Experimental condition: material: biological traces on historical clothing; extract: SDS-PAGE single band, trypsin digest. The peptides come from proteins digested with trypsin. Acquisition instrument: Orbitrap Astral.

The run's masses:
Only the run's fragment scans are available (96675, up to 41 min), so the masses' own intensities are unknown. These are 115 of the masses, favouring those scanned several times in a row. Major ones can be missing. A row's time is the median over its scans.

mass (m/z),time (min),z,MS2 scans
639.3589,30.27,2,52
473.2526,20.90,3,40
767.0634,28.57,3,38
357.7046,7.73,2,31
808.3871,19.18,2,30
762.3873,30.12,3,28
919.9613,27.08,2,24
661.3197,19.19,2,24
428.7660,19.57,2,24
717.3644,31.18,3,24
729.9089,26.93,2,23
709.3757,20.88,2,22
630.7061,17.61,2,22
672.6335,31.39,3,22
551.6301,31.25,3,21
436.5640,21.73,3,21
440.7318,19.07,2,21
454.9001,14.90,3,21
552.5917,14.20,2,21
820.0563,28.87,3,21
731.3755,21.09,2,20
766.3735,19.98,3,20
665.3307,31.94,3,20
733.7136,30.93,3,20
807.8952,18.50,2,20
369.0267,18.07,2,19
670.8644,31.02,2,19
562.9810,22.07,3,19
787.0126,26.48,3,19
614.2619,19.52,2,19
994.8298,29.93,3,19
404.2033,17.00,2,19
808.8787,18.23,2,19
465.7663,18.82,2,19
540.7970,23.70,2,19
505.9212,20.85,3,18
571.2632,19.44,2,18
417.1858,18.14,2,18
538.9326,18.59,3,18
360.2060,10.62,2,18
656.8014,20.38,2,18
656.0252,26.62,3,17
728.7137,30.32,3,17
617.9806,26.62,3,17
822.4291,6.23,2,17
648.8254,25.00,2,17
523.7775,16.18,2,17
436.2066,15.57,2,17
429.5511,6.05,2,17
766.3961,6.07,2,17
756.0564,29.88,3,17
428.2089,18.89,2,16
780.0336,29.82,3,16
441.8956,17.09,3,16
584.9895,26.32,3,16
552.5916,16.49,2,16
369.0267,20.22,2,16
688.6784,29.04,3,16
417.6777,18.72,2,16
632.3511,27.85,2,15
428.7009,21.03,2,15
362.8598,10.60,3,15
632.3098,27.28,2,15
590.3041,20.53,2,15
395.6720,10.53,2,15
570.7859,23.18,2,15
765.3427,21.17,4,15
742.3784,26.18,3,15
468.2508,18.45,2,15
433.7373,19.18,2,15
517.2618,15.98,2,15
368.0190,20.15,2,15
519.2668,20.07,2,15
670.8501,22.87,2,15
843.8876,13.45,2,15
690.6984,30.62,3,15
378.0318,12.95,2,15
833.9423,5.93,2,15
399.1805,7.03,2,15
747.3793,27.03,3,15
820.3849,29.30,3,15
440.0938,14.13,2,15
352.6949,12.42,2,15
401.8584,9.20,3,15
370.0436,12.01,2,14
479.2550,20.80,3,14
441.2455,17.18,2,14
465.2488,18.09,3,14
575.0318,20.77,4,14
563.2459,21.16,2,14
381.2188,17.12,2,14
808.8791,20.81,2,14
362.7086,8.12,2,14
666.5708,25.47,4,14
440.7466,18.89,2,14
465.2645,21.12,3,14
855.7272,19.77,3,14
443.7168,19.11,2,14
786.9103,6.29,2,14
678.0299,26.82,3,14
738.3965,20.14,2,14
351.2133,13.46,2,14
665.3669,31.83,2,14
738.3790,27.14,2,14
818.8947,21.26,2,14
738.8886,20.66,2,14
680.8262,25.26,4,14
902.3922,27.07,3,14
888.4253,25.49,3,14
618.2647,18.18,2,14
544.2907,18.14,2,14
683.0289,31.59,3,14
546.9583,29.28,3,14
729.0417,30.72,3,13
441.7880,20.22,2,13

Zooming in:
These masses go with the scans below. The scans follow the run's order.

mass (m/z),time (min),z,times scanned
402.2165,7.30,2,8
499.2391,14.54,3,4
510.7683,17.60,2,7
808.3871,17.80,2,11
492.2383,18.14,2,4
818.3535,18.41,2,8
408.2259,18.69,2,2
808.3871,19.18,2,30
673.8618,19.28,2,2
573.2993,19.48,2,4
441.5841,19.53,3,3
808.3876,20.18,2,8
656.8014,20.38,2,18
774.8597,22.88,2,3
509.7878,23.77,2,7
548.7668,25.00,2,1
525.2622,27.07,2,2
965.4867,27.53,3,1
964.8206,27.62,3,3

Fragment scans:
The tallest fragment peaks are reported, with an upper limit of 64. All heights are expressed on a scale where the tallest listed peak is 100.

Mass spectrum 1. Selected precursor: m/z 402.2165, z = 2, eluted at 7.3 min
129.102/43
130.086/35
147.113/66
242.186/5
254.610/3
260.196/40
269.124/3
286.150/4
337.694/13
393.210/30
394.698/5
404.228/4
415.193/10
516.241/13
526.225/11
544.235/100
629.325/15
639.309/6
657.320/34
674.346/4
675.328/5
Annotated peaks:
y1 +K: 147.113
y2 +L: 260.196
b4: 415.193
b5 +E: 544.235
b6 +L: 657.320
y1-H2O: 129.102
y1-NH3: 130.086
y2-H2O: 242.186
b3-H2O: 269.124
b5-H2O: 526.225
b6-H2O: 639.309
a5: 516.241
a6: 629.325
precursor-H2O++: 393.210
Proposed peptide: QSAQELK
Posterior probability: 0.50
Close rivals: NGKDEIK [0.10]; KDN(deam)GAGLK [0.05]

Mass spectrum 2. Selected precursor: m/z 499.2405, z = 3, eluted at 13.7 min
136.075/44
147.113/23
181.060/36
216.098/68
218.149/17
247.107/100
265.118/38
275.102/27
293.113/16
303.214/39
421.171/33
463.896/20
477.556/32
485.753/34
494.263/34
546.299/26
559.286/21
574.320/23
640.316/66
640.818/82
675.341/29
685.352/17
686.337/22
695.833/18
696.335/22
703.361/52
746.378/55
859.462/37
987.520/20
Annotated peaks:
y1 +K: 147.113
y2 +R: 303.214
y4 +QN(deam): 546.299
y5 +E: 675.341
y6 +A: 746.378
y7 +L: 859.462
y8 +Q: 987.520
y8++: 494.263
y10++ +YE: 640.316
y8-NH3++: 485.753
y11-H2O++: 695.833
internal Q(deam)Y-CO: 265.118
internal Q(deam)Y: 293.113
internal YEQ: 421.171
imm Y: 136.075
y10++ M+1: 640.818
y11-H2O++ M+1: 696.335
Proposed peptide: SQ(deam)YEQLAEQN(deam)RK
Posterior probability: 0.60
Close rivals: SQYEQLAEQ(deam)NRK via the M+1 peak [0.20]; SQYEQ(deam)LAEQN(deam)RK [0.10]

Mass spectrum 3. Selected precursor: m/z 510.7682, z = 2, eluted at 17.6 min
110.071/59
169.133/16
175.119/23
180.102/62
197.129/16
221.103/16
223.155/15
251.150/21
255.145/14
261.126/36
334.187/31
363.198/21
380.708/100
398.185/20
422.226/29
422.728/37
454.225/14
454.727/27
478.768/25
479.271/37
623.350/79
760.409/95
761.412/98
Annotated peaks:
y1 +R: 175.119
y3 +ST: 363.198
y5 +LF: 623.350
y6 +H: 760.409
y6++: 380.708
y7++ +M(ox): 454.225
b2 +IM(ox): 261.126
b3 +H: 398.185
y7-CH4SO++: 422.226
b2-CH4SO: 197.129
b3-CH4SO: 334.187
precursor-CH4SO++: 478.768
internal HL-CO: 223.155
internal HL: 251.150
imm H: 110.071
Proposed peptide: IM(ox)HLFSTR
Posterior probability: 0.99

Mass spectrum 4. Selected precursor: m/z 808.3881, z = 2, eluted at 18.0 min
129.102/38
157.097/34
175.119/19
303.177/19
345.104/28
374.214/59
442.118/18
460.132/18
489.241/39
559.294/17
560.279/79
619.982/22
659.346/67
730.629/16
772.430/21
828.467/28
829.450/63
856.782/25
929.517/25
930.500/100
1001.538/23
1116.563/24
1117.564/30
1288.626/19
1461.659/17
Annotated peaks:
y1 +R: 175.119
y2 +Q: 303.177
y3 +A: 374.214
y4 +N(deam): 489.241
y5 +A: 560.279
y6 +V: 659.346
y7 +L: 772.430
y8 +G: 829.450
y9 +T: 930.500
y10 +A: 1001.538
y11 +D: 1116.563
b2 +GV: 157.097
a2: 129.102
y11 M+1: 1117.564
Proposed peptide: GVGNGN(deam)DATGLVAN(deam)AQR
Posterior probability: 0.50
Close rivals: GVGN(deam)GNDATGLVAN(deam)AQR [0.45]

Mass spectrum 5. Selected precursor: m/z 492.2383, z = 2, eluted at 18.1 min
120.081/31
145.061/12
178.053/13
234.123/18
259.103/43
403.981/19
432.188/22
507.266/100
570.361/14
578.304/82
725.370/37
Annotated peaks:
y4: 507.266
y5 +A: 578.304
y6 +F: 725.370
b2 +SG: 145.061
b3 +N: 259.103
imm F: 120.081
Proposed peptide: SGNFAGFRQ
Posterior probability: 0.99

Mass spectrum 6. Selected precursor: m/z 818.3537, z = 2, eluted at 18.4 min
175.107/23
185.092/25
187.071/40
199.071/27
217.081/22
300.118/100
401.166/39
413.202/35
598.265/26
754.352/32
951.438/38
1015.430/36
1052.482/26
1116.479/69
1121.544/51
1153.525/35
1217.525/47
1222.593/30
Annotated peaks:
y4: 598.265
y6 +GV: 754.352
y8 +C(cam)T: 1015.430
y9 +T: 1116.479
y10 +T: 1217.525
b2 +DT: 217.081
y8-CH4SO: 951.438
y9-CH4SO: 1052.482
y10-CH4SO: 1153.525
b2-H2O: 199.071
b3-H2O: 300.118
b4-H2O: 401.166
Proposed peptide: DTTTTTC(cam)TGVEM(ox)FR
Posterior probability: 0.85

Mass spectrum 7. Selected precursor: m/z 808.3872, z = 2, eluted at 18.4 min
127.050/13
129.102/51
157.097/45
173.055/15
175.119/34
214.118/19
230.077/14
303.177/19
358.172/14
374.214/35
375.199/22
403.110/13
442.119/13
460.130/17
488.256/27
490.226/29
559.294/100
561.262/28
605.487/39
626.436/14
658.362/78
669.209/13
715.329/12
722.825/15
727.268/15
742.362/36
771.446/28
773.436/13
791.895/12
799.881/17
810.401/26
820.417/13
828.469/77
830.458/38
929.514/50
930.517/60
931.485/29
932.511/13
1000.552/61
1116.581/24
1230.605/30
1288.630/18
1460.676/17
Annotated peaks:
y1 +R: 175.119
y2 +Q: 303.177
y3 +A: 374.214
y4 +N: 488.256
y5 +A: 559.294
y6 +V: 658.362
y7 +L: 771.446
y8 +G: 828.469
y9 +T: 929.514
y10 +A: 1000.552
y12 +N(deam)D: 1230.605
b2 +GV: 157.097
b3 +G: 214.118
a2: 129.102
internal GN(deam): 173.055
internal GN(deam)G: 230.077
internal N(deam)GN(deam)D: 403.110
Proposed peptide: GVGN(deam)GN(deam)DATGLVANAQR
Posterior probability: 0.85

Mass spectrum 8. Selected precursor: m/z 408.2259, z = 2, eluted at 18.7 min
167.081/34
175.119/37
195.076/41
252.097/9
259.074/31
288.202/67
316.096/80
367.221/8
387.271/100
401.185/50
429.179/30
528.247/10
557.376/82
Annotated peaks:
y1 +R: 175.119
y2 +I: 288.202
y3 +V: 387.271
y5 +IG: 557.376
b2 +(pyro)-QM(ox): 259.074
b4 +IG: 429.179
b5 +V: 528.247
b2-CH4SO: 195.076
a4: 401.185
Proposed peptide: (pyro)-QM(ox)IGVIR
Posterior probability: 0.98

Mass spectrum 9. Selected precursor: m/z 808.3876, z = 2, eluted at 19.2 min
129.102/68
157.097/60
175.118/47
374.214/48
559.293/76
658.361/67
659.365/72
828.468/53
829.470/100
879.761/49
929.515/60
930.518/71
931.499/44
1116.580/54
The same precursor as scan 7. Shared peaks include that scan's b2, y1, y3, y5, y6, y8 and y9.
Annotated peaks:
y1 +R: 175.118
y3 +AQ: 374.214
y5 +AN: 559.293
y6 +V: 658.361
y8 +GL: 828.468
y9 +T: 929.515
b2 +GV: 157.097
a2: 129.102
y9 M+1: 930.518
Proposed peptide: GVGN(deam)GN(deam)DATGLVANAQR
Posterior probability: 0.75

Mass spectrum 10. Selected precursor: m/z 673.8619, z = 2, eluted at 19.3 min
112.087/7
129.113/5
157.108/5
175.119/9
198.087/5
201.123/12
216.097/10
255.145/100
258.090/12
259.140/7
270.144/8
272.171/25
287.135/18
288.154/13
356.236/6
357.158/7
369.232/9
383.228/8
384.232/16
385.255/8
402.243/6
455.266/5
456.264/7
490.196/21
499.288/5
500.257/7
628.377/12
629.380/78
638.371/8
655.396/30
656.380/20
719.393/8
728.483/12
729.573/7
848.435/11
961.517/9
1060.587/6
Annotated peaks:
y6: 719.393
y7 +E: 848.435
y8 +I: 961.517
y9 +V: 1060.587
b3 +ASG: 216.097
b4 +A: 287.135
b6 +VI: 499.288
b3-H2O: 198.087
a4: 259.140
Proposed peptide: ASGAVIEEQITTK
Posterior probability: 0.90

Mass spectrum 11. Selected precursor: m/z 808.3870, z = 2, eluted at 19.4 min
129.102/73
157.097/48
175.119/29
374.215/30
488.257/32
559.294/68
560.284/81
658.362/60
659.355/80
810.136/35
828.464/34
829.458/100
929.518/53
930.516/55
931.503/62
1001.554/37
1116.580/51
Same precursor as scan 7. A modification may sit on another residue here, which would move the fragments between the two sites. Recurring here: that scan's b2, y1 and y3.
Annotated peaks:
y1 +R: 175.119
y3 +AQ: 374.215
y5 +AN(deam): 560.284
y6 +V: 659.355
y8 +GL: 829.458
y9 +T: 930.516
y10 +A: 1001.554
y11 +D: 1116.580
b2 +GV: 157.097
a2: 129.102
Proposed peptide: GVGN(deam)GNDATGLVAN(deam)AQR
Posterior probability: 0.80
Close rivals: GVGNGN(deam)DATGLVAN(deam)AQR [0.10]; GVGN(deam)GNDATGLVANAQ(deam)R [0.05]

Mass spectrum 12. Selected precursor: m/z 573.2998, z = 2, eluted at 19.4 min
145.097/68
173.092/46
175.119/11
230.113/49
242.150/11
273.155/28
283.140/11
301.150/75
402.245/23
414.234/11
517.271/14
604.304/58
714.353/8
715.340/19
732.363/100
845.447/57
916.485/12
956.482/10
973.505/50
Annotated peaks:
y1 +R: 175.119
y3 +IN: 402.245
y4 +D: 517.271
y5 +S: 604.304
y6 +Q: 732.363
y7 +I: 845.447
y8 +A: 916.485
y9 +G: 973.505
b2 +TA: 173.092
b3 +G: 230.113
b4 +A: 301.150
b5 +I: 414.234
y6-H2O: 714.353
y6-NH3: 715.340
y9-NH3: 956.482
b4-H2O: 283.140
a2: 145.097
a4: 273.155
internal IQ: 242.150
Proposed peptide: TAGAIQSDINR
Posterior probability: 0.99

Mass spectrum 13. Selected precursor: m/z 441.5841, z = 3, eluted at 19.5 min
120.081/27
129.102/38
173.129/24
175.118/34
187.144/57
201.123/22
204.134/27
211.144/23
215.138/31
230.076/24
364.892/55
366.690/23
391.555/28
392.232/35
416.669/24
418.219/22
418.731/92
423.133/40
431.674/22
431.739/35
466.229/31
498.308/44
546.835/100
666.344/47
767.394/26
Annotated peaks:
y1 +R: 175.118
y8++: 392.232
y10++ +LV: 498.308
y11++ +P: 546.835
y11+++: 364.892
b2 +DN: 230.076
Proposed peptide: DNPLVIRGPGAGR via the M+1 peak
Posterior probability: 0.85

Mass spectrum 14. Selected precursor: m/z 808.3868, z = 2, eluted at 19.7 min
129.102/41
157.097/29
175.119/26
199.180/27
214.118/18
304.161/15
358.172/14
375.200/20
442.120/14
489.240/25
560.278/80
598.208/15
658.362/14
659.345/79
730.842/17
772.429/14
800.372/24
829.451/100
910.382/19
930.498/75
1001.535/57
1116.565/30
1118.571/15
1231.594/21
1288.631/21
Same precursor as scan 7. A modification may sit on another residue here, which would move the fragments between the two sites. Shared peaks include scan 7's b2, b3 and y1.
Annotated peaks:
y1 +R: 175.119
y2 +Q(deam): 304.161
y3 +A: 375.200
y4 +N: 489.240
y5 +A: 560.278
y6 +V: 659.345
y7 +L: 772.429
y8 +G: 829.451
y9 +T: 930.498
y10 +A: 1001.535
y11 +D: 1116.565
y12 +N(deam): 1231.594
b2 +GV: 157.097
b3 +G: 214.118
y3-NH3: 358.172
b7-NH3: 598.208
a2: 129.102
Proposed peptide: GVGNGN(deam)DATGLVANAQ(deam)R
Posterior probability: 0.75
Close rivals: GVGN(deam)GNDATGLVANAQ(deam)R [0.25]

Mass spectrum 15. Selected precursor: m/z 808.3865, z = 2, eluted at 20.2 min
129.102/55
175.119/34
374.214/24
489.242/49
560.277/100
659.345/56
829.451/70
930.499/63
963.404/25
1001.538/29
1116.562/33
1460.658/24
Annotated peaks:
y1 +R: 175.119
y3 +AQ: 374.214
y4 +N(deam): 489.242
y5 +A: 560.277
y6 +V: 659.345
y8 +GL: 829.451
y9 +T: 930.499
y10 +A: 1001.538
y11 +D: 1116.562
a2: 129.102
Proposed peptide: GVGN(deam)GNDATGLVAN(deam)AQR
Posterior probability: 0.75
Close rivals: GVGNGN(deam)DATGLVAN(deam)AQR [0.10]; GVGN(deam)GNDATGLVANAQ(deam)R [0.05]

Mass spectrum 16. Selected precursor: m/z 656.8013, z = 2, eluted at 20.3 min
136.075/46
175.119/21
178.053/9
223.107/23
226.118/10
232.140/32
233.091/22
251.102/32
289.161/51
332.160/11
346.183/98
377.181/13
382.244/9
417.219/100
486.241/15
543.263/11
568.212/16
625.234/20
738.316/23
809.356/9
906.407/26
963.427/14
Annotated peaks:
y1 +R: 175.119
y2 +G: 232.140
y3 +G: 289.161
y4 +G: 346.183
y5 +A: 417.219
y6 +C(triox): 568.212
y7 +G: 625.234
y8 +L: 738.316
y9 +A: 809.356
y10 +P: 906.407
y11 +G: 963.427
b2 +YS: 251.102
b2-H2O: 233.091
b3-H2O: 332.160
a2: 223.107
internal GPA: 226.118
imm Y: 136.075
Proposed peptide: YSVGPALGC(triox)AGGGR
Posterior probability: 0.90

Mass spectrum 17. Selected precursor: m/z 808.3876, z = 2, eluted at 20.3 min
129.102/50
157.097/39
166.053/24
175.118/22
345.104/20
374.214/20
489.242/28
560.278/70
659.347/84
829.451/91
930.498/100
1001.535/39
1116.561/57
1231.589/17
Same precursor as scan 7, but 2 min later. A modification may sit on another residue here, which would move the fragments between the two sites. Shared peaks include that scan's b2, y1 and y3.
Annotated peaks:
y1 +R: 175.118
y3 +AQ: 374.214
y4 +N(deam): 489.242
y5 +A: 560.278
y6 +V: 659.347
y8 +GL: 829.451
y9 +T: 930.498
y10 +A: 1001.535
y11 +D: 1116.561
y12 +N(deam): 1231.589
b2 +GV: 157.097
a2: 129.102
Proposed peptide: GVGNGN(deam)DATGLVAN(deam)AQR
Posterior probability: 0.60
Close rivals: GVGN(deam)GNDATGLVAN(deam)AQR [0.30]; GVGNGN(deam)DATGLVANAQ(deam)R [0.05]

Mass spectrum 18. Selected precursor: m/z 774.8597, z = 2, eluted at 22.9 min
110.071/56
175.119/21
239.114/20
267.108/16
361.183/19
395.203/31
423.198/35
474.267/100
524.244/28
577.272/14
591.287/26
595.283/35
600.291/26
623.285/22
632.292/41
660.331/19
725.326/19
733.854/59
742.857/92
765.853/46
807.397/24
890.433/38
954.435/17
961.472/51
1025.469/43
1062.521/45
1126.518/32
Annotated peaks:
y1 +R: 175.119
y3 +GE: 361.183
y4 +I: 474.267
y6 +AD: 660.331
y7 +F: 807.397
y8 +M(ox): 954.435
y9 +A: 1025.469
y10 +T: 1126.518
y11++ +H: 632.292
y13++ +GE: 725.326
b4: 423.198
b5 +T: 524.244
b6 +A: 595.283
b12++: 623.285
y8-CH4SO: 890.433
y9-CH4SO: 961.472
y10-CH4SO: 1062.521
y11-CH4SO++: 600.291
b6-H2O: 577.272
a4: 395.203
precursor-CH4SO++: 742.857
precursor-H2O++: 765.853
internal HT: 239.114
internal EH: 267.108
imm H: 110.071
Proposed peptide: VGEHTAM(ox)FADIGER
Posterior probability: 0.99

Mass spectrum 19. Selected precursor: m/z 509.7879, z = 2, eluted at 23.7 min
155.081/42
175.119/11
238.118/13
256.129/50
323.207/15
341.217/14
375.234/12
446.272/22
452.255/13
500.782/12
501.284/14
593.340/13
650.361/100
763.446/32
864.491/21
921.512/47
Annotated peaks:
y1 +R: 175.119
y3 +TV: 375.234
y4 +A: 446.272
y5 +F: 593.340
y6 +G: 650.361
y7 +I: 763.446
y8 +T: 864.491
y9 +G: 921.512
b2 +PG: 155.081
b3 +T: 256.129
y9-H2O++: 452.255
b3-H2O: 238.118
precursor-H2O++: 500.782
precursor-H2O++ M+1: 501.284
Proposed peptide: PGTIGFATVR
Posterior probability: 0.99

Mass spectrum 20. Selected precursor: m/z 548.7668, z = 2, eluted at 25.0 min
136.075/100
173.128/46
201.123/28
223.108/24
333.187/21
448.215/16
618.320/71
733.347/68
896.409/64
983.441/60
Annotated peaks:
y3 +ASR: 333.187
y4 +D: 448.215
y6 +GL: 618.320
y7 +D: 733.347
y8 +Y: 896.409
y9 +S: 983.441
b2 +LS: 201.123
a2: 173.128
imm Y: 136.075
Proposed peptide: LSYDGLDASR
Posterior probability: 0.99

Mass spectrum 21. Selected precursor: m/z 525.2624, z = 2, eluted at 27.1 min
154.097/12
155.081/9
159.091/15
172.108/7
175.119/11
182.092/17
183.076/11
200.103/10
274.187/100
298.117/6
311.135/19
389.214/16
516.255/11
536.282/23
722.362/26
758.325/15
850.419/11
Annotated peaks:
y1 +R: 175.119
y2 +V: 274.187
y3 +D: 389.214
y4 +F: 536.282
y5 +W: 722.362
y6 +Q: 850.419
b2 +QA: 200.103
b2-H2O: 182.092
b2-NH3: 183.076
b3-NH3: 311.135
b6-H2O: 758.325
a2: 172.108
precursor-H2O++: 516.255
imm W: 159.091
Proposed peptide: QAQWFDVR
Posterior probability: 0.99

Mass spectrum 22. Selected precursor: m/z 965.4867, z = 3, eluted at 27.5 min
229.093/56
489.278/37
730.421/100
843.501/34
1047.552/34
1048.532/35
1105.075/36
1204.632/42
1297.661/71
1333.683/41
Annotated peaks:
y5: 489.278
y8 +GAL: 730.421
y9 +I: 843.501
y21++: 1047.552
b2 +NN: 229.093
b13: 1297.661
Proposed peptide: NNAGETVLLGRN(deam)GSDYSATQIGALAGVSR via the M+2 peak
Posterior probability: 0.55

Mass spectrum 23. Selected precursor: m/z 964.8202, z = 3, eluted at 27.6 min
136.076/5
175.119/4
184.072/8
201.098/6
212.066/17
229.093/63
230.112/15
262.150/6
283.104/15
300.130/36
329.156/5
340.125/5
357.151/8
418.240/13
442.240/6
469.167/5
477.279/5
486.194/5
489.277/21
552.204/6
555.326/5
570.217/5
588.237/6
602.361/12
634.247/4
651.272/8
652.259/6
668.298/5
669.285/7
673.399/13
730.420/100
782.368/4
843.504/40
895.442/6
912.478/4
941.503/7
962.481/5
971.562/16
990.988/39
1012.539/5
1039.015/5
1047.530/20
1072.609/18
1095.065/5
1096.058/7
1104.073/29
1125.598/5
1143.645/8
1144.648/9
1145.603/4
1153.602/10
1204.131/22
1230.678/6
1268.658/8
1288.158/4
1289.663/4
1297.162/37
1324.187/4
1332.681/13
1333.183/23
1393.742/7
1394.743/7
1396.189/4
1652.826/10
Annotated peaks:
y1 +R: 175.119
y2 +S: 262.150
y4 +GV: 418.240
y5 +A: 489.277
y6 +L: 602.361
y7 +A: 673.399
y8 +G: 730.420
y9 +I: 843.504
y10 +Q: 971.562
y11 +T: 1072.609
y12 +A: 1143.645
y13 +S: 1230.678
y14 +Y: 1393.742
y17 +GSD: 1652.826
y19++ +RN(deam): 962.481
y20++ +G: 990.988
y21++ +L: 1047.530
y22++ +L: 1104.073
y23++ +V: 1153.602
y24++ +T: 1204.131
y25++ +E: 1268.658
y26++ +G: 1297.162
y27++ +A: 1332.681
b2 +NN: 229.093
b3 +A: 300.130
b4 +G: 357.151
b5 +E: 486.194
b9: 912.478
b11 +GR: 1125.598
y10-H2O++: 477.279
y21-NH3++: 1039.015
y22-H2O++: 1095.065
y26-H2O++: 1288.158
b2-NH3: 212.066
b3-NH3: 283.104
b4-NH3: 340.125
b5-NH3: 469.167
b6-NH3: 570.217
b7-H2O: 668.298
b7-NH3: 669.285
b8-NH3: 782.368
b9-NH3: 895.442
a2: 201.098
a4: 329.156
internal TQ: 230.112
internal LGRN(deam): 442.240
imm Y: 136.076
y12 M+1: 1144.648
y27++ M+1: 1333.183
y14 M+1: 1394.743
Proposed peptide: NNAGETVLLGRN(deam)GSDYSATQIGALAGVSR
Posterior probability: 0.95

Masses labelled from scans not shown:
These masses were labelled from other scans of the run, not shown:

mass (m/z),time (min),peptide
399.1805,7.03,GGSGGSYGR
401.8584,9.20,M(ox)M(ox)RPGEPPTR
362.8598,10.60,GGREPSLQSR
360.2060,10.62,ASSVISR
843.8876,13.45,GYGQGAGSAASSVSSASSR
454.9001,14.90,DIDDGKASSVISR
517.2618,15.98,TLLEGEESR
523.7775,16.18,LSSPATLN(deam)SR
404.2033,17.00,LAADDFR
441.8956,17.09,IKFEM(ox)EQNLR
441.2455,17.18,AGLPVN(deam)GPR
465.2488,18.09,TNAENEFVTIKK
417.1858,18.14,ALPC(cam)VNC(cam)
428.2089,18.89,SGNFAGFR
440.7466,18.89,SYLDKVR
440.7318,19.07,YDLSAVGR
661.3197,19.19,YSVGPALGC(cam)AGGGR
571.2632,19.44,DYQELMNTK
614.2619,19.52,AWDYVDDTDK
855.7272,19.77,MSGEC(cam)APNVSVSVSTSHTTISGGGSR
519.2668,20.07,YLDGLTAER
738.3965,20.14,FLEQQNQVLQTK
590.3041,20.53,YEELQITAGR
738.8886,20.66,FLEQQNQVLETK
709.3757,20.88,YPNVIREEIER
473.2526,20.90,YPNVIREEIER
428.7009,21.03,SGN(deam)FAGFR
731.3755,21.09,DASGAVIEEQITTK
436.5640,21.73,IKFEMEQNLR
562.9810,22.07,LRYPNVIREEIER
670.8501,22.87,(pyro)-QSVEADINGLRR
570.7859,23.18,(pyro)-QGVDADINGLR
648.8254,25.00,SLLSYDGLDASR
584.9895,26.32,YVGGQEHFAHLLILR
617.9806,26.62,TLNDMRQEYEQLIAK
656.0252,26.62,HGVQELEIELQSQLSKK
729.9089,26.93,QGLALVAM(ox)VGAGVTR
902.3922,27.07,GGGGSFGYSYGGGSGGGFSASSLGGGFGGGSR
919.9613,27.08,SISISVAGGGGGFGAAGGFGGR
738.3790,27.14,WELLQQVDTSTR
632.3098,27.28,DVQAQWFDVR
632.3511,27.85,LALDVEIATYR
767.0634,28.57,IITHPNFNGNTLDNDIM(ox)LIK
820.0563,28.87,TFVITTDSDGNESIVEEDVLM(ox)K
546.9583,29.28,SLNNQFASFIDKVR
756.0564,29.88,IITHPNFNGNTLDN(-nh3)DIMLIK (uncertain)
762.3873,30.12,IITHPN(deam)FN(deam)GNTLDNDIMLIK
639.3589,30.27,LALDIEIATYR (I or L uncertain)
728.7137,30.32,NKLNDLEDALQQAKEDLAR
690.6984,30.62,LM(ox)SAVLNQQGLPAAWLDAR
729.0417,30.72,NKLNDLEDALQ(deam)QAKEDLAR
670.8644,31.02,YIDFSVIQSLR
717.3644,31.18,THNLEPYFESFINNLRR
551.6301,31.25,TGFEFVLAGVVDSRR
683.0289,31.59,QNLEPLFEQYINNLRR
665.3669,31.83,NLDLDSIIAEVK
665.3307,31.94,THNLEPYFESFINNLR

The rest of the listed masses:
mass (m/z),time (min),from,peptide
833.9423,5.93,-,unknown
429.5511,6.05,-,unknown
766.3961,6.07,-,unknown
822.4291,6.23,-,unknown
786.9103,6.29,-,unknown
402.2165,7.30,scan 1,QSAQELK (uncertain)
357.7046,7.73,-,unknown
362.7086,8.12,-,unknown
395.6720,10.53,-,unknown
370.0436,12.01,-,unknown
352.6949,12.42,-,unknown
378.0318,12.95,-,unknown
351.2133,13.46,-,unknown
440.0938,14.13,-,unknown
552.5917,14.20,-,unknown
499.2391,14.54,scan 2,SQ(deam)YEQLAEQN(deam)RK (modification uncertain)
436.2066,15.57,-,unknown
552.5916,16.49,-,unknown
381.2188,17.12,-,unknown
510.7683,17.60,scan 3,IM(ox)HLFSTR
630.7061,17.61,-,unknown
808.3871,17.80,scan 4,GVGNGN(deam)DATGLVAN(deam)AQR (site uncertain)
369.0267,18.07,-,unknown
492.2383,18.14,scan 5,SGNFAGFRQ
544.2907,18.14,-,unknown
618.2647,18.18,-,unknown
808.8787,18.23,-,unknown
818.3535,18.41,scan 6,DTTTTTC(cam)TGVEM(ox)FR
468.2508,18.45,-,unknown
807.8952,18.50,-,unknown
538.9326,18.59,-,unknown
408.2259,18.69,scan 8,(pyro)-QM(ox)IGVIR
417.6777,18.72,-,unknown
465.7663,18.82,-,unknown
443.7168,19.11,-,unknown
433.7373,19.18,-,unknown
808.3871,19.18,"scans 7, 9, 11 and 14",GVGN(deam)GN(deam)DATGLVANAQR
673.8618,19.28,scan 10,ASGAVIEEQITTK
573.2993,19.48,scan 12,TAGAIQSDINR
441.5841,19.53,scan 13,DNPLVIRGPGAGR via the M+1 peak
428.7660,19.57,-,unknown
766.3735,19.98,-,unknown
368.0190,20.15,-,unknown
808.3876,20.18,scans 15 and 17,GVGN(deam)GNDATGLVAN(deam)AQR (site uncertain)
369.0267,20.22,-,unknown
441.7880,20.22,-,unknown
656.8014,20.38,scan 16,YSVGPALGC(triox)AGGGR
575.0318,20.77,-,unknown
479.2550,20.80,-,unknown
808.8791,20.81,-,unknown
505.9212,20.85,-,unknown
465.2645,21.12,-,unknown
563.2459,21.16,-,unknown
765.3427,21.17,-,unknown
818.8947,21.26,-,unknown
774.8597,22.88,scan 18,VGEHTAM(ox)FADIGER
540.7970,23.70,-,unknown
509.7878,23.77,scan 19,PGTIGFATVR
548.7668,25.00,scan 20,LSYDGLDASR
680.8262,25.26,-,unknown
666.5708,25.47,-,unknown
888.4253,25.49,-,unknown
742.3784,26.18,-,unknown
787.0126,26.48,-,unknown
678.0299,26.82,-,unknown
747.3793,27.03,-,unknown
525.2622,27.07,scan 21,QAQWFDVR
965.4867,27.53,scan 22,NNAGETVLLGRN(deam)GSDYSATQIGALAGVSR via the M+2 peak (uncertain)
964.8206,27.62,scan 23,NNAGETVLLGRN(deam)GSDYSATQIGALAGVSR
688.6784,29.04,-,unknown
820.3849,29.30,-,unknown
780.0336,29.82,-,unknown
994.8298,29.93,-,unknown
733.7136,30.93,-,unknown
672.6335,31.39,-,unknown